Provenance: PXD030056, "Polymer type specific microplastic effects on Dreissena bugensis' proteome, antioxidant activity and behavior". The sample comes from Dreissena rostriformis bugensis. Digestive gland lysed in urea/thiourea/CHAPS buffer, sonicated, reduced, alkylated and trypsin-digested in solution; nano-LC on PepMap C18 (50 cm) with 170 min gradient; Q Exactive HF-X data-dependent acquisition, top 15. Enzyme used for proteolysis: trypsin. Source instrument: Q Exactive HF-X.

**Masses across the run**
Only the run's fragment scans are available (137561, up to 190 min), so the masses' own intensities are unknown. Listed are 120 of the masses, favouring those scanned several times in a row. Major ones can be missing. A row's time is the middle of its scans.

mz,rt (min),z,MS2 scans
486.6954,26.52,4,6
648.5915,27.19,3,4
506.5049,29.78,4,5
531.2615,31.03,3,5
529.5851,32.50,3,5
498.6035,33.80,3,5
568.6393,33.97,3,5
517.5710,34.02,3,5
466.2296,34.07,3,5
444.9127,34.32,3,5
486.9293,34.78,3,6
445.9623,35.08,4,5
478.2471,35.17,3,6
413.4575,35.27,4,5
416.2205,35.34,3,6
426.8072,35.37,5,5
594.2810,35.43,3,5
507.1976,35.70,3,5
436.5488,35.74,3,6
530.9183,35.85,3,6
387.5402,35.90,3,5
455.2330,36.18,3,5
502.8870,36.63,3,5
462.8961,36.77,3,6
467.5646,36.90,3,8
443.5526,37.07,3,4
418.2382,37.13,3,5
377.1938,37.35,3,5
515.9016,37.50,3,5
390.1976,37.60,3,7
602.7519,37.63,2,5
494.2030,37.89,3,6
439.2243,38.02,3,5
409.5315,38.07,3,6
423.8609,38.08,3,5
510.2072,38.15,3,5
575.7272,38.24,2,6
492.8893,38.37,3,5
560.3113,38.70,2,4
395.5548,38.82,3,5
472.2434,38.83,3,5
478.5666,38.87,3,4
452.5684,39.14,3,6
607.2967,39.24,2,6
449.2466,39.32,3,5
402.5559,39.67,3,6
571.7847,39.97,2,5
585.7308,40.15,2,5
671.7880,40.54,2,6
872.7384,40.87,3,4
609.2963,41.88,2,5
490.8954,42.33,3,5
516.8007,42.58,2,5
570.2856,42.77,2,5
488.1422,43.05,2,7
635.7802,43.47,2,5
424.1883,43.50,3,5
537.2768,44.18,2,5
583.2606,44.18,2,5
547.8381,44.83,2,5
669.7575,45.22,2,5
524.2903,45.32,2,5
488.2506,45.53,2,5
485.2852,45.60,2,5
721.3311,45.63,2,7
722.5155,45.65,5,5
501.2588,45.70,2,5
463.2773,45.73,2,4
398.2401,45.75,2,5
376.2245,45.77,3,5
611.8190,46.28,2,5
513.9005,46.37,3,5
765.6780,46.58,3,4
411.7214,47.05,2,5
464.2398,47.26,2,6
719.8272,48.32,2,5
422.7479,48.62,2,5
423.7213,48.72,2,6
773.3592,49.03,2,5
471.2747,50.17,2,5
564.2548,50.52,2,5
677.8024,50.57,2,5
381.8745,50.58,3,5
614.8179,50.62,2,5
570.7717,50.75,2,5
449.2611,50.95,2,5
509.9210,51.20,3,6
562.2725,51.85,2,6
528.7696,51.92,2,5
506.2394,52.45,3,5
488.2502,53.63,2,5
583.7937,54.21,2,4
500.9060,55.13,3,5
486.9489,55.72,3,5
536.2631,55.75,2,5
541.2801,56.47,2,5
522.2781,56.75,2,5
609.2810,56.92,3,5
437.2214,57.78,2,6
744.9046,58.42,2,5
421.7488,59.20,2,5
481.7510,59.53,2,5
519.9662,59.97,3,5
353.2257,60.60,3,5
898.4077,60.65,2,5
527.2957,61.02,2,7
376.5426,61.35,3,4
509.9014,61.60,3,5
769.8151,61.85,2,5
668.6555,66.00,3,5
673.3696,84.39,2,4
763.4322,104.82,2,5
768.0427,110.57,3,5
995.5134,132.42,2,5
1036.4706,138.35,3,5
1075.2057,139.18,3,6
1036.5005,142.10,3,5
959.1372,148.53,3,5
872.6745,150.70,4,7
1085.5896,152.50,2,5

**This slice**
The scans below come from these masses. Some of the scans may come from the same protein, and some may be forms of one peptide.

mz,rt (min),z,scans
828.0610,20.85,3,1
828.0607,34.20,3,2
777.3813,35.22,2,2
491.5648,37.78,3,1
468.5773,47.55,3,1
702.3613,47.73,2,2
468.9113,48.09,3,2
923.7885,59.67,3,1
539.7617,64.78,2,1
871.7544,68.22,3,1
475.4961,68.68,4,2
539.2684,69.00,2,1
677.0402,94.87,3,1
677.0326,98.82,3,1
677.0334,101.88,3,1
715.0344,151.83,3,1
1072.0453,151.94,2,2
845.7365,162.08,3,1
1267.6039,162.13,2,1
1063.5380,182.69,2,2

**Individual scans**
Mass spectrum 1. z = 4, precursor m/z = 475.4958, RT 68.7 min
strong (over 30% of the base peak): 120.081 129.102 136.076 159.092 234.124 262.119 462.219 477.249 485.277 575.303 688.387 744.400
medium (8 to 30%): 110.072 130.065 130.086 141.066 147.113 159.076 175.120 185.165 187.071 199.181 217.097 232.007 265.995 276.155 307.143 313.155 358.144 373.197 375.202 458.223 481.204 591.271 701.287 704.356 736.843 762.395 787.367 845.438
Proposed peptides:
- VLLTTGEHEYNKYGFK (60%)
Protein: Mandelate racemase/muconate lactonizing enzyme C-terminal domain-containing protein (DPMN_032299, A0A9D4M4F7, Dreissena polymorpha), if the peptide is right
Matched peaks:
y1-H2O 129.102
immonium F 120.081
immonium Y 136.076
a2 185.165
y1 147.113
immonium H 110.072
y12^2+ 736.843
y1-NH3 130.086
y13^2+ 787.367

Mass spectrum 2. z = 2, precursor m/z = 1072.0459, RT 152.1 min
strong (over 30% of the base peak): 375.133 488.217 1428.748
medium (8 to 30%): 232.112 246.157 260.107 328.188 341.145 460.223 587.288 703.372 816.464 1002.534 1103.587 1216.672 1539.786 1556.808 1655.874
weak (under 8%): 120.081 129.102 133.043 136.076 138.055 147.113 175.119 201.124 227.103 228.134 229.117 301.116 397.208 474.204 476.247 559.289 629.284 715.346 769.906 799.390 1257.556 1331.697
Proposed peptides:
- C(cam)VDIVQPDITWLGGITEAR (99%)
Protein: Mandelate racemase/muconate lactonizing enzyme C-terminal domain-containing protein (DPMN_032299, A0A9D4M4F7, Dreissena polymorpha)
Matched peaks:
y13 1428.748
b3 375.133
b4 488.217
a4 460.223
b2 260.107
a2 232.112
y7 703.372
y14 1556.808
y11 1216.672
y14-NH3 1539.786
y15 1655.874
y10 1103.587
b5 587.288
y8 816.464
y9 1002.534
y2 246.157
QPD internal 341.145
VDI internal 328.188
a5 559.289
a1 133.043
DI internal 229.117
VQ internal 228.134
y12 1331.697
y14-H2O^2+ 769.906
y4 476.247
b6 715.346
y1 175.119
DI-CO internal 201.124

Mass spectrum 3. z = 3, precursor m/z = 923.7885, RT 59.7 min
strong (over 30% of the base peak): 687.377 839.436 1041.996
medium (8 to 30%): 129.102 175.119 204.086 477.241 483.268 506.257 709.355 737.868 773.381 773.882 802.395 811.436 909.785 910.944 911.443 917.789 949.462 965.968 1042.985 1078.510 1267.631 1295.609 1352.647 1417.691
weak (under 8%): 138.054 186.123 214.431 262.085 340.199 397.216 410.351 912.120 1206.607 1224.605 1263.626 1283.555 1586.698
Proposed peptides:
- RTPQPSTAPGSGSAGPGGKEFDPLSSQR (90%)
Protein: PB1 domain-containing protein (DPMN_051211, A0A9D4CJ14, Dreissena polymorpha)
Matched peaks:
y6 687.377
b8 839.436
b22^2+ 1041.996
y13^2+ 709.355
b15 1352.647
y14^2+ 737.868
precursor-H2O^3+ 917.789
y9 1078.510
b4 483.268
y20^2+ 965.968
y22-H2O^2+ 1042.985
y8 949.462
b20^2+ isotope 911.443
y1 175.119
a8 811.436
y13 1417.691
y4 477.241
y7 802.395
y15^2+ isotope 773.882
b14 1295.609
y15^2+ 773.381
b20^2+ 910.944
a14 1267.631
b13 1224.605
GK internal 186.123
PGGK internal 340.199
y10 1206.607
y11 1263.626

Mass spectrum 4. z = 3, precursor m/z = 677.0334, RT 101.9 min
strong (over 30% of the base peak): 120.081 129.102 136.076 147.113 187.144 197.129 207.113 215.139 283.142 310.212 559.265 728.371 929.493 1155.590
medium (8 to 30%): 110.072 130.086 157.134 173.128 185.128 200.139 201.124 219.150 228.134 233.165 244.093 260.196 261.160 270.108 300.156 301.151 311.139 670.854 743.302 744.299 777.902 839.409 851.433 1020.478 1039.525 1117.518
Proposed peptides:
- ITLFVN(deam)GKPEPLQSDELK (99%)
Protein: PB1 domain-containing protein (DPMN_051211, A0A9D4CJ14, Dreissena polymorpha)
Matched peaks:
y1-H2O 129.102
immonium F 120.081
y10 1155.590
a2 187.144
b2 215.139
y8 929.493
b2-H2O 197.129
b3-H2O 310.212
y13^2+ 728.371
y1 147.113
LF internal 261.160
LF-CO internal 233.165
y14^2+ 777.902
N(deam)GK internal 301.151
y1-NH3 130.086
y12^2+ 670.854
y2 260.196
y15^2+ 851.433

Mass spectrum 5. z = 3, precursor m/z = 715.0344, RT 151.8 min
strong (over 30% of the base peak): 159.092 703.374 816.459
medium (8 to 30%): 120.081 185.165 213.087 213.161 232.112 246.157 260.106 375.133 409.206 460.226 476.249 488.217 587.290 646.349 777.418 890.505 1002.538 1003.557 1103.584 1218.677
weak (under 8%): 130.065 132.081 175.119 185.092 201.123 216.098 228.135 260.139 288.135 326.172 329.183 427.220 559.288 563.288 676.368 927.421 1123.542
Same neutral mass as scan 2, at another charge and at about the same time. Recurring here: that scan's b5, y1, y2, y4, y7, y8, y9 and y10.
Proposed peptides:
- C(cam)VDIVQPDITWLGGITEAR (99%)
Protein: Mandelate racemase/muconate lactonizing enzyme C-terminal domain-containing protein (DPMN_032299, A0A9D4M4F7, Dreissena polymorpha)
Matched peaks:
y7 703.374
immonium W 159.092
y8 816.459
b3 375.133
b4 488.217
IV-CO internal 185.165
y6 646.349
PD internal 213.087
a2 232.112
b5 587.290
y2 246.157
y9 1002.538
b2 260.106
y10 1103.584
IV internal 213.161
y4 476.249
a4 460.226
y1 175.119
PDIT internal 427.220
VQ internal 228.135
TW internal 288.135
PDI internal 326.172
TW-CO internal 260.139
GGIT internal 329.183
b10-H2O 1123.542
b8 927.421
PD-CO internal 185.092
a5 559.288

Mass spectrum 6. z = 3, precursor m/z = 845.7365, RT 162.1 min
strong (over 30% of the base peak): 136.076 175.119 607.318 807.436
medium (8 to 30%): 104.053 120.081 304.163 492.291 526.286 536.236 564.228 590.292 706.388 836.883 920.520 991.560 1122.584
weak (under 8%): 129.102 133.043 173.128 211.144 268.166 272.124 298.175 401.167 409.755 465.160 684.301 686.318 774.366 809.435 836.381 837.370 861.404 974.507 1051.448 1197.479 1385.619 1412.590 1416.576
Proposed peptides:
- VGDEFP(ox)LSLDC(cam)YMALTVPYATR with an M+1 precursor (95%)
Protein: Mandelate racemase/muconate lactonizing enzyme C-terminal domain-containing protein (DPMN_032299, A0A9D4M4F7, Dreissena polymorpha)
Matched peaks:
y5 607.318
y7 807.436
immonium Y 136.076
y1 175.119
y9 991.560
y6 706.388
y8 920.520
immonium F 120.081
immonium M 104.053
y5-NH3 590.292
y5^2+ 304.163
b3 272.124
a2 129.102
b12 1412.590
b8 861.404
immonium C(cam) 133.043
TVP internal 298.175
b4 401.167
b7 774.366

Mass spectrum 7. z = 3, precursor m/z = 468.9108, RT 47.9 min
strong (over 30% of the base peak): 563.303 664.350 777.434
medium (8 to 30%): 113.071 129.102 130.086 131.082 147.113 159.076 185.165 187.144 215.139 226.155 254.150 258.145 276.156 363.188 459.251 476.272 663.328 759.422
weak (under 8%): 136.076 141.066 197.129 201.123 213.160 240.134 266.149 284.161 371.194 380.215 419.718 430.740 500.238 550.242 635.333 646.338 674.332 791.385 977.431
Proposed peptides:
- VLLTTGEHEYNK with an M+1 precursor (75%)
Protein: Mandelate racemase/muconate lactonizing enzyme C-terminal domain-containing protein (DPMN_032299, A0A9D4M4F7, Dreissena polymorpha), if the peptide is right
Matched peaks:
y2^2+ 131.082
y1-H2O 129.102
y1 147.113
a2 185.165
y1-NH3 130.086
b2 213.160
y8 977.431
immonium Y 136.076

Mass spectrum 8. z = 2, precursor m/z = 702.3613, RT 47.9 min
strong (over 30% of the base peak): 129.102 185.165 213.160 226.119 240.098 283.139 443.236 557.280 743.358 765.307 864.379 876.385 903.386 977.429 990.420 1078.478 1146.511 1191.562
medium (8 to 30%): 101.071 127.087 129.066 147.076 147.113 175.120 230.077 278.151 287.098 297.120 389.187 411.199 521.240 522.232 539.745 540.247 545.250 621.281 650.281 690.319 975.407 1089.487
Proposed peptides:
- VLLTTGEHEYNK (99%)
Protein: Mandelate racemase/muconate lactonizing enzyme C-terminal domain-containing protein (DPMN_032299, A0A9D4M4F7, Dreissena polymorpha)
Matched peaks:
a2 185.165
b2 213.160
y9 1078.478
y8 977.429
y10 1191.562
y1-H2O 129.102
y7 876.385
y1 147.113
y5 690.319
y9^2+ isotope 540.247
y9^2+ 539.745

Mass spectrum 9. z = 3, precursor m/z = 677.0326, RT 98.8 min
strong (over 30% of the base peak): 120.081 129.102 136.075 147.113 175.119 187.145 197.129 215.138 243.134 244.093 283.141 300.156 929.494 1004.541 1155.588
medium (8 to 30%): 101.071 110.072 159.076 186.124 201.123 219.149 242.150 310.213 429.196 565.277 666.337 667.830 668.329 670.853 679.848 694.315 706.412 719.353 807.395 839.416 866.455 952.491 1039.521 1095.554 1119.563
Same precursor as scan 4, but 3 min earlier. Recurring here: scan 4's b2, y1, y8, y10 and y12^2+.
Proposed peptides:
- ITLFVN(deam)GKPEPLQSDELK (85%)
Protein: PB1 domain-containing protein (DPMN_051211, A0A9D4CJ14, Dreissena polymorpha)
Matched peaks:
y1-H2O 129.102
immonium F 120.081
y10 1155.588
b2 215.138
a2 187.145
b2-H2O 197.129
y1 147.113
y8 929.494
immonium Q 101.071
b3-H2O 310.213
y12^2+ 670.853
y6 719.353

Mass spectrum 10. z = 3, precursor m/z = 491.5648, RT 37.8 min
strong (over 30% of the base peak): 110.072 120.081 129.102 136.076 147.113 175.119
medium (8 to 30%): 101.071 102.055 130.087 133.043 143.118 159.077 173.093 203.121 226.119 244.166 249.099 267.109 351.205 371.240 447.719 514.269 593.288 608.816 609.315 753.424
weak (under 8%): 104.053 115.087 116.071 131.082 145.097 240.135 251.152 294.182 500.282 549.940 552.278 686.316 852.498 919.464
Proposed peptides:
- TGEHEYNKYGFK (99%)
Protein: Mandelate racemase/muconate lactonizing enzyme C-terminal domain-containing protein (DPMN_032299, A0A9D4M4F7, Dreissena polymorpha)
Matched peaks:
y1-H2O 129.102
immonium H 110.072
immonium F 120.081
immonium Y 136.076
y1 147.113
y1-NH3 130.087
immonium E 102.055
y4 514.269
y3 351.205
EH internal 267.109
b2 159.077
y9^2+ 593.288
EH-H2O internal 249.099
a2 131.082
y2 294.182
y11^2+ 686.316
y7 919.464

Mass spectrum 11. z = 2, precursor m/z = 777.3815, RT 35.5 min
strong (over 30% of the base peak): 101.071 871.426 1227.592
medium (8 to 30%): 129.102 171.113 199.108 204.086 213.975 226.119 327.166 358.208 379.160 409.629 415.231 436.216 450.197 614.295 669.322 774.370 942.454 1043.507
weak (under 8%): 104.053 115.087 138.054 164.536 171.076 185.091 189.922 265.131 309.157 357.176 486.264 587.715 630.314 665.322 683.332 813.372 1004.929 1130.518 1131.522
Proposed peptides:
- TPQPSTAPGSGSAGPGGK (99%)
Protein: PB1 domain-containing protein (DPMN_051211, A0A9D4CJ14, Dreissena polymorpha)
Matched peaks:
y11 871.426
y15 1227.592
immonium Q 101.071
y16-H2O^2+ 669.322
PQ internal 226.119
y5 415.231
a2 171.113
y12 942.454
y15^2+ 614.295
y4 358.208
b2 199.108
y13 1043.507
y11^2+ 436.216
y1-H2O 129.102
b3 327.166
y10 774.370
y8 630.314
b7-H2O 665.322
b7 683.332
b3-H2O 309.157
y6 486.264
PSTA internal 357.176
PS internal 185.091

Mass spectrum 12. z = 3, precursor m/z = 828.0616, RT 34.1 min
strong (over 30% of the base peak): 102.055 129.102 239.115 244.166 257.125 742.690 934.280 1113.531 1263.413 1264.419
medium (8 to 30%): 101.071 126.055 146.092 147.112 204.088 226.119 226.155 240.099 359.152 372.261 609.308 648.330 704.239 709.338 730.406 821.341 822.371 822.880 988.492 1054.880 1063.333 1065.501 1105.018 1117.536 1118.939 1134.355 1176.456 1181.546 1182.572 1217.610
Proposed peptides:
- QQPPQTGTPTHQGGYQQGAASSQK (60%)
Protein: PB1 domain-containing protein (DPMN_051211, A0A9D4CJ14, Dreissena polymorpha), if the peptide is right
Matched peaks:
y1-H2O 129.102
y22^3+ 742.690
y22^2+ 1113.531
b2 257.125
b2-H2O 239.115
b2-NH3 240.099
y1 147.112
y16^2+ 822.880
y12 1181.546
precursor-NH3^3+ 822.371
y7 648.330
a1 101.071
y22-NH3^2+ 1105.018

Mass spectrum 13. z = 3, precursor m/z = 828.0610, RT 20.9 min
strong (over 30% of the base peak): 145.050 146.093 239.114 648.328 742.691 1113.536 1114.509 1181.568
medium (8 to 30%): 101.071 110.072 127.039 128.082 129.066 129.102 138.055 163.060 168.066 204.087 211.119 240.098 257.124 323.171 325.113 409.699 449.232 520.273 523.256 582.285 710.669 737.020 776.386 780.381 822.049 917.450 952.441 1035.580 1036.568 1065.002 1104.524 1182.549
Proposed peptides:
- QQPPQTGTPTHQGGYQQGAASSQK (90%)
Protein: PB1 domain-containing protein (DPMN_051211, A0A9D4CJ14, Dreissena polymorpha)
Matched peaks:
y22^3+ 742.691
y22^2+ 1113.536
b2-H2O 239.114
y12 1181.568
y7 648.328
b2 257.124
y1-H2O 129.102
b2-NH3 240.098
y21^2+ 1065.002
GA internal 129.066
y4 449.232
a1 101.071
precursor-H2O^3+ 822.049
y19^2+ 952.441
QPP internal 323.171
b22^2+ 1104.524
y5 520.273
immonium H 110.072
y12-H2O^2+ 582.285
y8 776.386
b9-H2O 917.450

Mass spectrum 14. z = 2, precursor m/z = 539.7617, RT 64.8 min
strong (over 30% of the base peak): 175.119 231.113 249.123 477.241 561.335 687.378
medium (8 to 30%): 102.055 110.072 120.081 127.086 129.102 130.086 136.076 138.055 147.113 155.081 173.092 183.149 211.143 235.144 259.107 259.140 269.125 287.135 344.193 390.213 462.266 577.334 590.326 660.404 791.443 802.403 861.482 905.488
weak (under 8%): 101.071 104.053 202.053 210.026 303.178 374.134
Relative to scan 3, the neutral mass is about 1690.83 Da lighter. The peaks in common include scan 3's y1, y4, y6 and y7.
Proposed peptides:
- EFDPLSSQR (99%)
Protein: PB1 domain-containing protein (DPMN_051211, A0A9D4CJ14, Dreissena polymorpha)
Matched peaks:
y6 687.378
y4 477.241
y1 175.119
a2 249.123
PL-CO internal 183.149
y6^2+ 344.193
immonium F 120.081
y5 590.326
b2-H2O 259.107
y7 802.403
y3 390.213
a1 102.055
PL internal 211.143
immonium Q 101.071
y2 303.178
b3-H2O 374.134
Likely also present: ATNMVVSSLR/2 at m/z 539.29, with b2 173.092, b3 287.135, y4 462.266, y5 561.335, y6 660.404, y7 791.443, y8 905.488

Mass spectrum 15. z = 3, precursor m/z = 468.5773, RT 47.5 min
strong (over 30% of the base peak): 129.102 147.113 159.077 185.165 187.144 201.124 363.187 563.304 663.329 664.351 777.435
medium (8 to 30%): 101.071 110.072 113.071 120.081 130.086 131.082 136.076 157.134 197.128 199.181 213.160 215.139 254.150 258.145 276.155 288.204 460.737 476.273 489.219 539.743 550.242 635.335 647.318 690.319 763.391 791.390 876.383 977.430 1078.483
Same neutral mass as scan 8, in a different charge state and at about the same time. Recurring here: scan 8's b2, y1, y5, y7, y8, y9 and y9^2+.
Proposed peptides:
- VLLTTGEHEYNK (99%)
Protein: Mandelate racemase/muconate lactonizing enzyme C-terminal domain-containing protein (DPMN_032299, A0A9D4M4F7, Dreissena polymorpha)
Matched peaks:
a2 185.165
y1-H2O 129.102
y1 147.113
y2^2+ 131.082
y1-NH3 130.086
b2 213.160
y8 977.430
y7 876.383
y5 690.319
immonium Y 136.076
y9^2+ 539.743
immonium H 110.072
y9 1078.483
y8^2+ 489.219

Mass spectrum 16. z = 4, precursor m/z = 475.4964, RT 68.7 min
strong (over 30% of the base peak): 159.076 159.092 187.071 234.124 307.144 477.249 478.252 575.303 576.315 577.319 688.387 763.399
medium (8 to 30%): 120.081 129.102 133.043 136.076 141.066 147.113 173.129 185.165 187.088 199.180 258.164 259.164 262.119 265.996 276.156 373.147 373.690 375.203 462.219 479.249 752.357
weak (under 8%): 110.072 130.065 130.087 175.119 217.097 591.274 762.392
Proposed peptides:
- VLLTTGEHEYNKYGFK (60%)
Protein: Mandelate racemase/muconate lactonizing enzyme C-terminal domain-containing protein (DPMN_032299, A0A9D4M4F7, Dreissena polymorpha), if the peptide is right
Matched peaks:
y1-H2O 129.102
immonium F 120.081
immonium Y 136.076
y1 147.113
a2 185.165
y1-NH3 130.087
immonium H 110.072

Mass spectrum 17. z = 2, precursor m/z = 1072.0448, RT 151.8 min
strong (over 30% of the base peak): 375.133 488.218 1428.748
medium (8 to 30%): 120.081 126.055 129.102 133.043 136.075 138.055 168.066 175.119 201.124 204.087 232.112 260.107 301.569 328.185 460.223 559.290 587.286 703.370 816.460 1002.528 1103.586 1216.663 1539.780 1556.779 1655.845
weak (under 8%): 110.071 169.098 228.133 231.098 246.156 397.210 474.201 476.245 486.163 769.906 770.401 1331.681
The same precursor as scan 2 and at about the same time. The peaks in common include scan 2's y8, y9, y10, y11, y12, y13, y14 and y15.
Proposed peptides:
- C(cam)VDIVQPDITWLGGITEAR (99%)
Protein: Mandelate racemase/muconate lactonizing enzyme C-terminal domain-containing protein (DPMN_032299, A0A9D4M4F7, Dreissena polymorpha)
Matched peaks:
b3 375.133
y13 1428.748
b4 488.218
b2 260.107
a2 232.112
a4 460.223
y14 1556.779
y7 703.370
y10 1103.586
y14-NH3 1539.780
b5 587.286
y9 1002.528
y11 1216.663
y15 1655.845
y1 175.119
y8 816.460
a5 559.290
a1 133.043
VDI internal 328.185
VQ internal 228.133
TE internal 231.098
y12 1331.681
y4 476.245
y14-NH3^2+ 770.401
y2 246.156
y14-H2O^2+ 769.906

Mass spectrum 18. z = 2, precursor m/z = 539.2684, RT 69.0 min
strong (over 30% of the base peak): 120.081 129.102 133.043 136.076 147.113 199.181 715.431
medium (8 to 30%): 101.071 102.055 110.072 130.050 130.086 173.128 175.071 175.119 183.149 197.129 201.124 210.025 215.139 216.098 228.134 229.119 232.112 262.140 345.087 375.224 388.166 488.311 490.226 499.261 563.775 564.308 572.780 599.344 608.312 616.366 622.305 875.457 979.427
Proposed peptides:
- DSC(cam)VQLLDK (99%)
Protein: PB1 domain-containing protein (DPMN_051211, A0A9D4CJ14, Dreissena polymorpha)
Matched peaks:
y1-H2O 129.102
y1 147.113
immonium C(cam) 133.043
y6 715.431
a2 175.071
y1-NH3 130.086
y5 616.366
y2 262.140
b3-H2O 345.087
y3 375.224
y5-NH3 599.344
y7 875.457
y4 488.311
immonium Q 101.071
C(cam)VQ internal 388.166

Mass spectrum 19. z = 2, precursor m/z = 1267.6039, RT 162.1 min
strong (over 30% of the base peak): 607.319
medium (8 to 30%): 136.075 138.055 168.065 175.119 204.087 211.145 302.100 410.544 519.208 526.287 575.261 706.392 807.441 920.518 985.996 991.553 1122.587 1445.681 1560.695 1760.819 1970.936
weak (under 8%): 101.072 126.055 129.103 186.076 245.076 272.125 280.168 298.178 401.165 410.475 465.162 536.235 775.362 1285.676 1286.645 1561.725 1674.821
Proposed peptides:
- VGDEFP(ox)LSLDC(cam)YMALTVPYATR (98%)
Protein: Mandelate racemase/muconate lactonizing enzyme C-terminal domain-containing protein (DPMN_032299, A0A9D4M4F7, Dreissena polymorpha)
Matched peaks:
y5 607.319
y7 807.441
y9 991.553
y8 920.518
y13 1560.695
y6 706.392
y10 1122.587
y12 1445.681
GDE internal 302.100
y1 175.119
immonium Y 136.075
y15 1760.819
b4 401.165
y11 1285.676
b3 272.125
DE internal 245.076
a2 129.103

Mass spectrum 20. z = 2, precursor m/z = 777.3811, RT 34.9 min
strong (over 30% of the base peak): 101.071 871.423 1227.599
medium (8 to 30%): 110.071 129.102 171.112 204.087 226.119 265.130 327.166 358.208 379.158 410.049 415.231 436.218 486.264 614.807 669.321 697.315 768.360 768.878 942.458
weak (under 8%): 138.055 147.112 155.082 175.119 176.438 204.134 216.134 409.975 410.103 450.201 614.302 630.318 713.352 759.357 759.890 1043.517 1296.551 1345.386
The same precursor as scan 11. The peaks in common include that scan's y6, y8, y11, y11^2+, y12, y13, y15 and y15^2+.
Proposed peptides:
- TPQPSTAPGSGSAGPGGK (99%)
Protein: PB1 domain-containing protein (DPMN_051211, A0A9D4CJ14, Dreissena polymorpha)
Matched peaks:
y11 871.423
y15 1227.599
immonium Q 101.071
y1-H2O 129.102
PQ internal 226.119
y5 415.231
a2 171.112
y16-H2O^2+ 669.321
y12 942.458
y4 358.208
b3 327.166
precursor-NH3^2+ 768.878
y6 486.264
y11^2+ 436.218
y15^2+ isotope 614.807
y15^2+ 614.302
y8 630.318
y13 1043.517
PG internal 155.082
y2 204.134
y1 147.112

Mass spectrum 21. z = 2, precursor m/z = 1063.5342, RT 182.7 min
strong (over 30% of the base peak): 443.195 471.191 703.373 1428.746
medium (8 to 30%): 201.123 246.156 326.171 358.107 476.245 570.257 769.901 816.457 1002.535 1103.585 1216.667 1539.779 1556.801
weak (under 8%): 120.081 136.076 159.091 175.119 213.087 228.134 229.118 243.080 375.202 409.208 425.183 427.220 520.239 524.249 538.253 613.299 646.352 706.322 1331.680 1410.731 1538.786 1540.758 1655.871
Against scan 17, this peptide measures about 17.02 Da lighter. Shared peaks include that scan's y7, y8, y9, y10, y11, y13, y14 and y15. Moved by the same mass: scan 17's b2 to 243.080, b3 to 358.107, b4 to 471.191, b5 to 570.257.
Proposed peptides:
- C(pyrocam)VDIVQPDITWLGGITEAR (75%)
Protein: Mandelate racemase/muconate lactonizing enzyme C-terminal domain-containing protein (DPMN_032299, A0A9D4M4F7, Dreissena polymorpha), if the peptide is right
Matched peaks:
y13 1428.746
b4 471.191
a4 443.195
y7 703.373
y10 1103.585
b5 570.257
y8 816.457
b3 358.107
y9 1002.535
y2 246.156
y11 1216.667
y14-H2O^2+ 769.901
y4 476.245
y14 1556.801
DI-CO internal 201.123
y14-NH3 1539.779
PDI internal 326.171
y6 646.352
VQ internal 228.134
y1 175.119
b2 243.080
PD internal 213.087
y13-H2O 1410.731
PDITW internal 613.299
y15 1655.871
y3 375.202
y14-H2O 1538.786
immonium W 159.091
DI internal 229.118
PDIT internal 427.220

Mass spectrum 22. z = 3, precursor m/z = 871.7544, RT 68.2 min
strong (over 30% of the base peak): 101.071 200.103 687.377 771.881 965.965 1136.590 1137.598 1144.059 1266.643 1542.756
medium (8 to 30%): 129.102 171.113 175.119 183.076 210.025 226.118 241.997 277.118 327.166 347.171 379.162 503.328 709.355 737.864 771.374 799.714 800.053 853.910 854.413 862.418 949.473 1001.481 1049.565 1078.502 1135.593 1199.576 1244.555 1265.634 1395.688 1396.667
Relative to scan 3, this peptide measures about 156.10 Da lighter. The peaks in common include that scan's y1, y6, y8, y13^2+, y14^2+ and y20^2+. Moved by the same mass: that scan's b4 to 327.166 (b3 here).
Proposed peptides:
- TPQPSTAPGSGSAGPGGKEFDPLSSQR (90%)
Protein: PB1 domain-containing protein (DPMN_051211, A0A9D4CJ14, Dreissena polymorpha)
Matched peaks:
y6 687.377
y20^2+ 965.965
y24^2+ 1144.059
immonium Q 101.071
APG internal 226.118
y1 175.119
a2 171.113
y13^2+ 709.355
y21^2+ 1001.481
y8 949.473
b3 327.166
y14^2+ 737.864
y25-NH3^2+ 1199.576

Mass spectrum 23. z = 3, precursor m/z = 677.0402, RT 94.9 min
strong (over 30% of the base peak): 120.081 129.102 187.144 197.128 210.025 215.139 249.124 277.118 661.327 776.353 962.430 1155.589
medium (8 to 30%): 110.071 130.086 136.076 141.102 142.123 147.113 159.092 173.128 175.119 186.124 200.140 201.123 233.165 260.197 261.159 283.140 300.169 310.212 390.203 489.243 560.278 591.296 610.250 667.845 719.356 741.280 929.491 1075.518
Proposed peptides:
- ITLFVNGKPEPLQSDELK with an M+1 precursor (85%)
Protein: PB1 domain-containing protein (DPMN_051211, A0A9D4CJ14, Dreissena polymorpha)
Matched peaks:
y10 1155.589
y1-H2O 129.102
immonium F 120.081
a2 187.144
b2 215.139
b2-H2O 197.128
y8 929.491
b3-H2O 310.212
y1 147.113
NGK internal 300.169
y5 591.296
y1-NH3 130.086
y6 719.356
y2 260.197

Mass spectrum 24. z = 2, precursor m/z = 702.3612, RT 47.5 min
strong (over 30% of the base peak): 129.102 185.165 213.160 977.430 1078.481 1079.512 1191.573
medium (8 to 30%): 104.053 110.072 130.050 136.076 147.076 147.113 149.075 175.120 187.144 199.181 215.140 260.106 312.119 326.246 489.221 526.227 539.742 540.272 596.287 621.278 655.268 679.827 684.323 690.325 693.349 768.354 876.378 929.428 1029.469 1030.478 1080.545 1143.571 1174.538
The same precursor as scan 8 and at about the same time. The peaks in common include that scan's b2, y1, y5, y7, y8, y9, y9^2+ and y10.
Proposed peptides:
- VLLTTGEHEYNK (99%)
Protein: Mandelate racemase/muconate lactonizing enzyme C-terminal domain-containing protein (DPMN_032299, A0A9D4M4F7, Dreissena polymorpha)
Matched peaks:
b2 213.160
a2 185.165
y9 1078.481
y8 977.430
y10 1191.573
y1-H2O 129.102
y7 876.378
immonium H 110.072
b10 1143.571
y10^2+ 596.287
y5 690.325
LT-CO internal 187.144
LT internal 215.140
y9^2+ 539.742
y1 147.113
y8^2+ 489.221
precursor-H2O^2+ 693.349
y10-NH3 1174.538
immonium Y 136.076
b3 326.246

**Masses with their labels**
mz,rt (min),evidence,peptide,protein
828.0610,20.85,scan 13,QQPPQTGTPTHQGGYQQGAASSQK,PB1 domain-containing protein (A0A9D4CJ14)
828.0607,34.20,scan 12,QQPPQTGTPTHQGGYQQGAASSQK (uncertain),"PB1 domain-containing protein (A0A9D4CJ14), if the peptide is right"
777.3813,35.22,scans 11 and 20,TPQPSTAPGSGSAGPGGK,PB1 domain-containing protein (A0A9D4CJ14)
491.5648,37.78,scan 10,TGEHEYNKYGFK,Mandelate racemase/muconate lactonizing enzyme C-terminal domain-containing protein (A0A9D4M4F7)
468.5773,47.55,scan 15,VLLTTGEHEYNK,Mandelate racemase/muconate lactonizing enzyme C-terminal domain-containing protein (A0A9D4M4F7)
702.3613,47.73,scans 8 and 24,VLLTTGEHEYNK,Mandelate racemase/muconate lactonizing enzyme C-terminal domain-containing protein (A0A9D4M4F7)
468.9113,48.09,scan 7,VLLTTGEHEYNK with an M+1 precursor (uncertain),"Mandelate racemase/muconate lactonizing enzyme C-terminal domain-containing protein (A0A9D4M4F7), if the peptide is right"
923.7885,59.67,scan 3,RTPQPSTAPGSGSAGPGGKEFDPLSSQR,PB1 domain-containing protein (A0A9D4CJ14)
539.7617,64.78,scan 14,EFDPLSSQR,PB1 domain-containing protein (A0A9D4CJ14)
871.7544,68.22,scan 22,TPQPSTAPGSGSAGPGGKEFDPLSSQR,PB1 domain-containing protein (A0A9D4CJ14)
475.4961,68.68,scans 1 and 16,VLLTTGEHEYNKYGFK (uncertain),"Mandelate racemase/muconate lactonizing enzyme C-terminal domain-containing protein (A0A9D4M4F7), if the peptide is right"
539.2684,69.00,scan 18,DSC(cam)VQLLDK,PB1 domain-containing protein (A0A9D4CJ14)
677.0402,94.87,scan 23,ITLFVNGKPEPLQSDELK with an M+1 precursor,PB1 domain-containing protein (A0A9D4CJ14)
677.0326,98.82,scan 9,ITLFVN(deam)GKPEPLQSDELK,PB1 domain-containing protein (A0A9D4CJ14)
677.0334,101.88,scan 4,ITLFVN(deam)GKPEPLQSDELK,PB1 domain-containing protein (A0A9D4CJ14)
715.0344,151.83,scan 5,C(cam)VDIVQPDITWLGGITEAR,Mandelate racemase/muconate lactonizing enzyme C-terminal domain-containing protein (A0A9D4M4F7)
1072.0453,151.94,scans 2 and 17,C(cam)VDIVQPDITWLGGITEAR,Mandelate racemase/muconate lactonizing enzyme C-terminal domain-containing protein (A0A9D4M4F7)
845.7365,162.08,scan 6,VGDEFP(ox)LSLDC(cam)YMALTVPYATR with an M+1 precursor,Mandelate racemase/muconate lactonizing enzyme C-terminal domain-containing protein (A0A9D4M4F7)
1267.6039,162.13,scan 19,VGDEFP(ox)LSLDC(cam)YMALTVPYATR,Mandelate racemase/muconate lactonizing enzyme C-terminal domain-containing protein (A0A9D4M4F7)
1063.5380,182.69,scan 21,C(pyrocam)VDIVQPDITWLGGITEAR (uncertain),"Mandelate racemase/muconate lactonizing enzyme C-terminal domain-containing protein (A0A9D4M4F7), if the peptide is right"

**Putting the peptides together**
- Scans 2, 5, 6, 8, 10, 15, 17, 19 and 24: 4 peptides of Mandelate racemase/muconate lactonizing enzyme C-terminal domain-containing protein (DPMN_032299, A0A9D4M4F7, Dreissena polymorpha). These scans cover residues 215-236, 273-288 and 295-313 of its 427 residues. Scans 1, 7, 16 and 21 may belong here too.
- Scans 3, 4, 9, 11, 13, 14, 18, 20, 22 and 23: 7 peptides of PB1 domain-containing protein (DPMN_051211, A0A9D4CJ14, Dreissena polymorpha). These scans cover residues 87-104, 115-123, 153-180 and 217-240 of its 487 residues. Scan 12 may belong here too.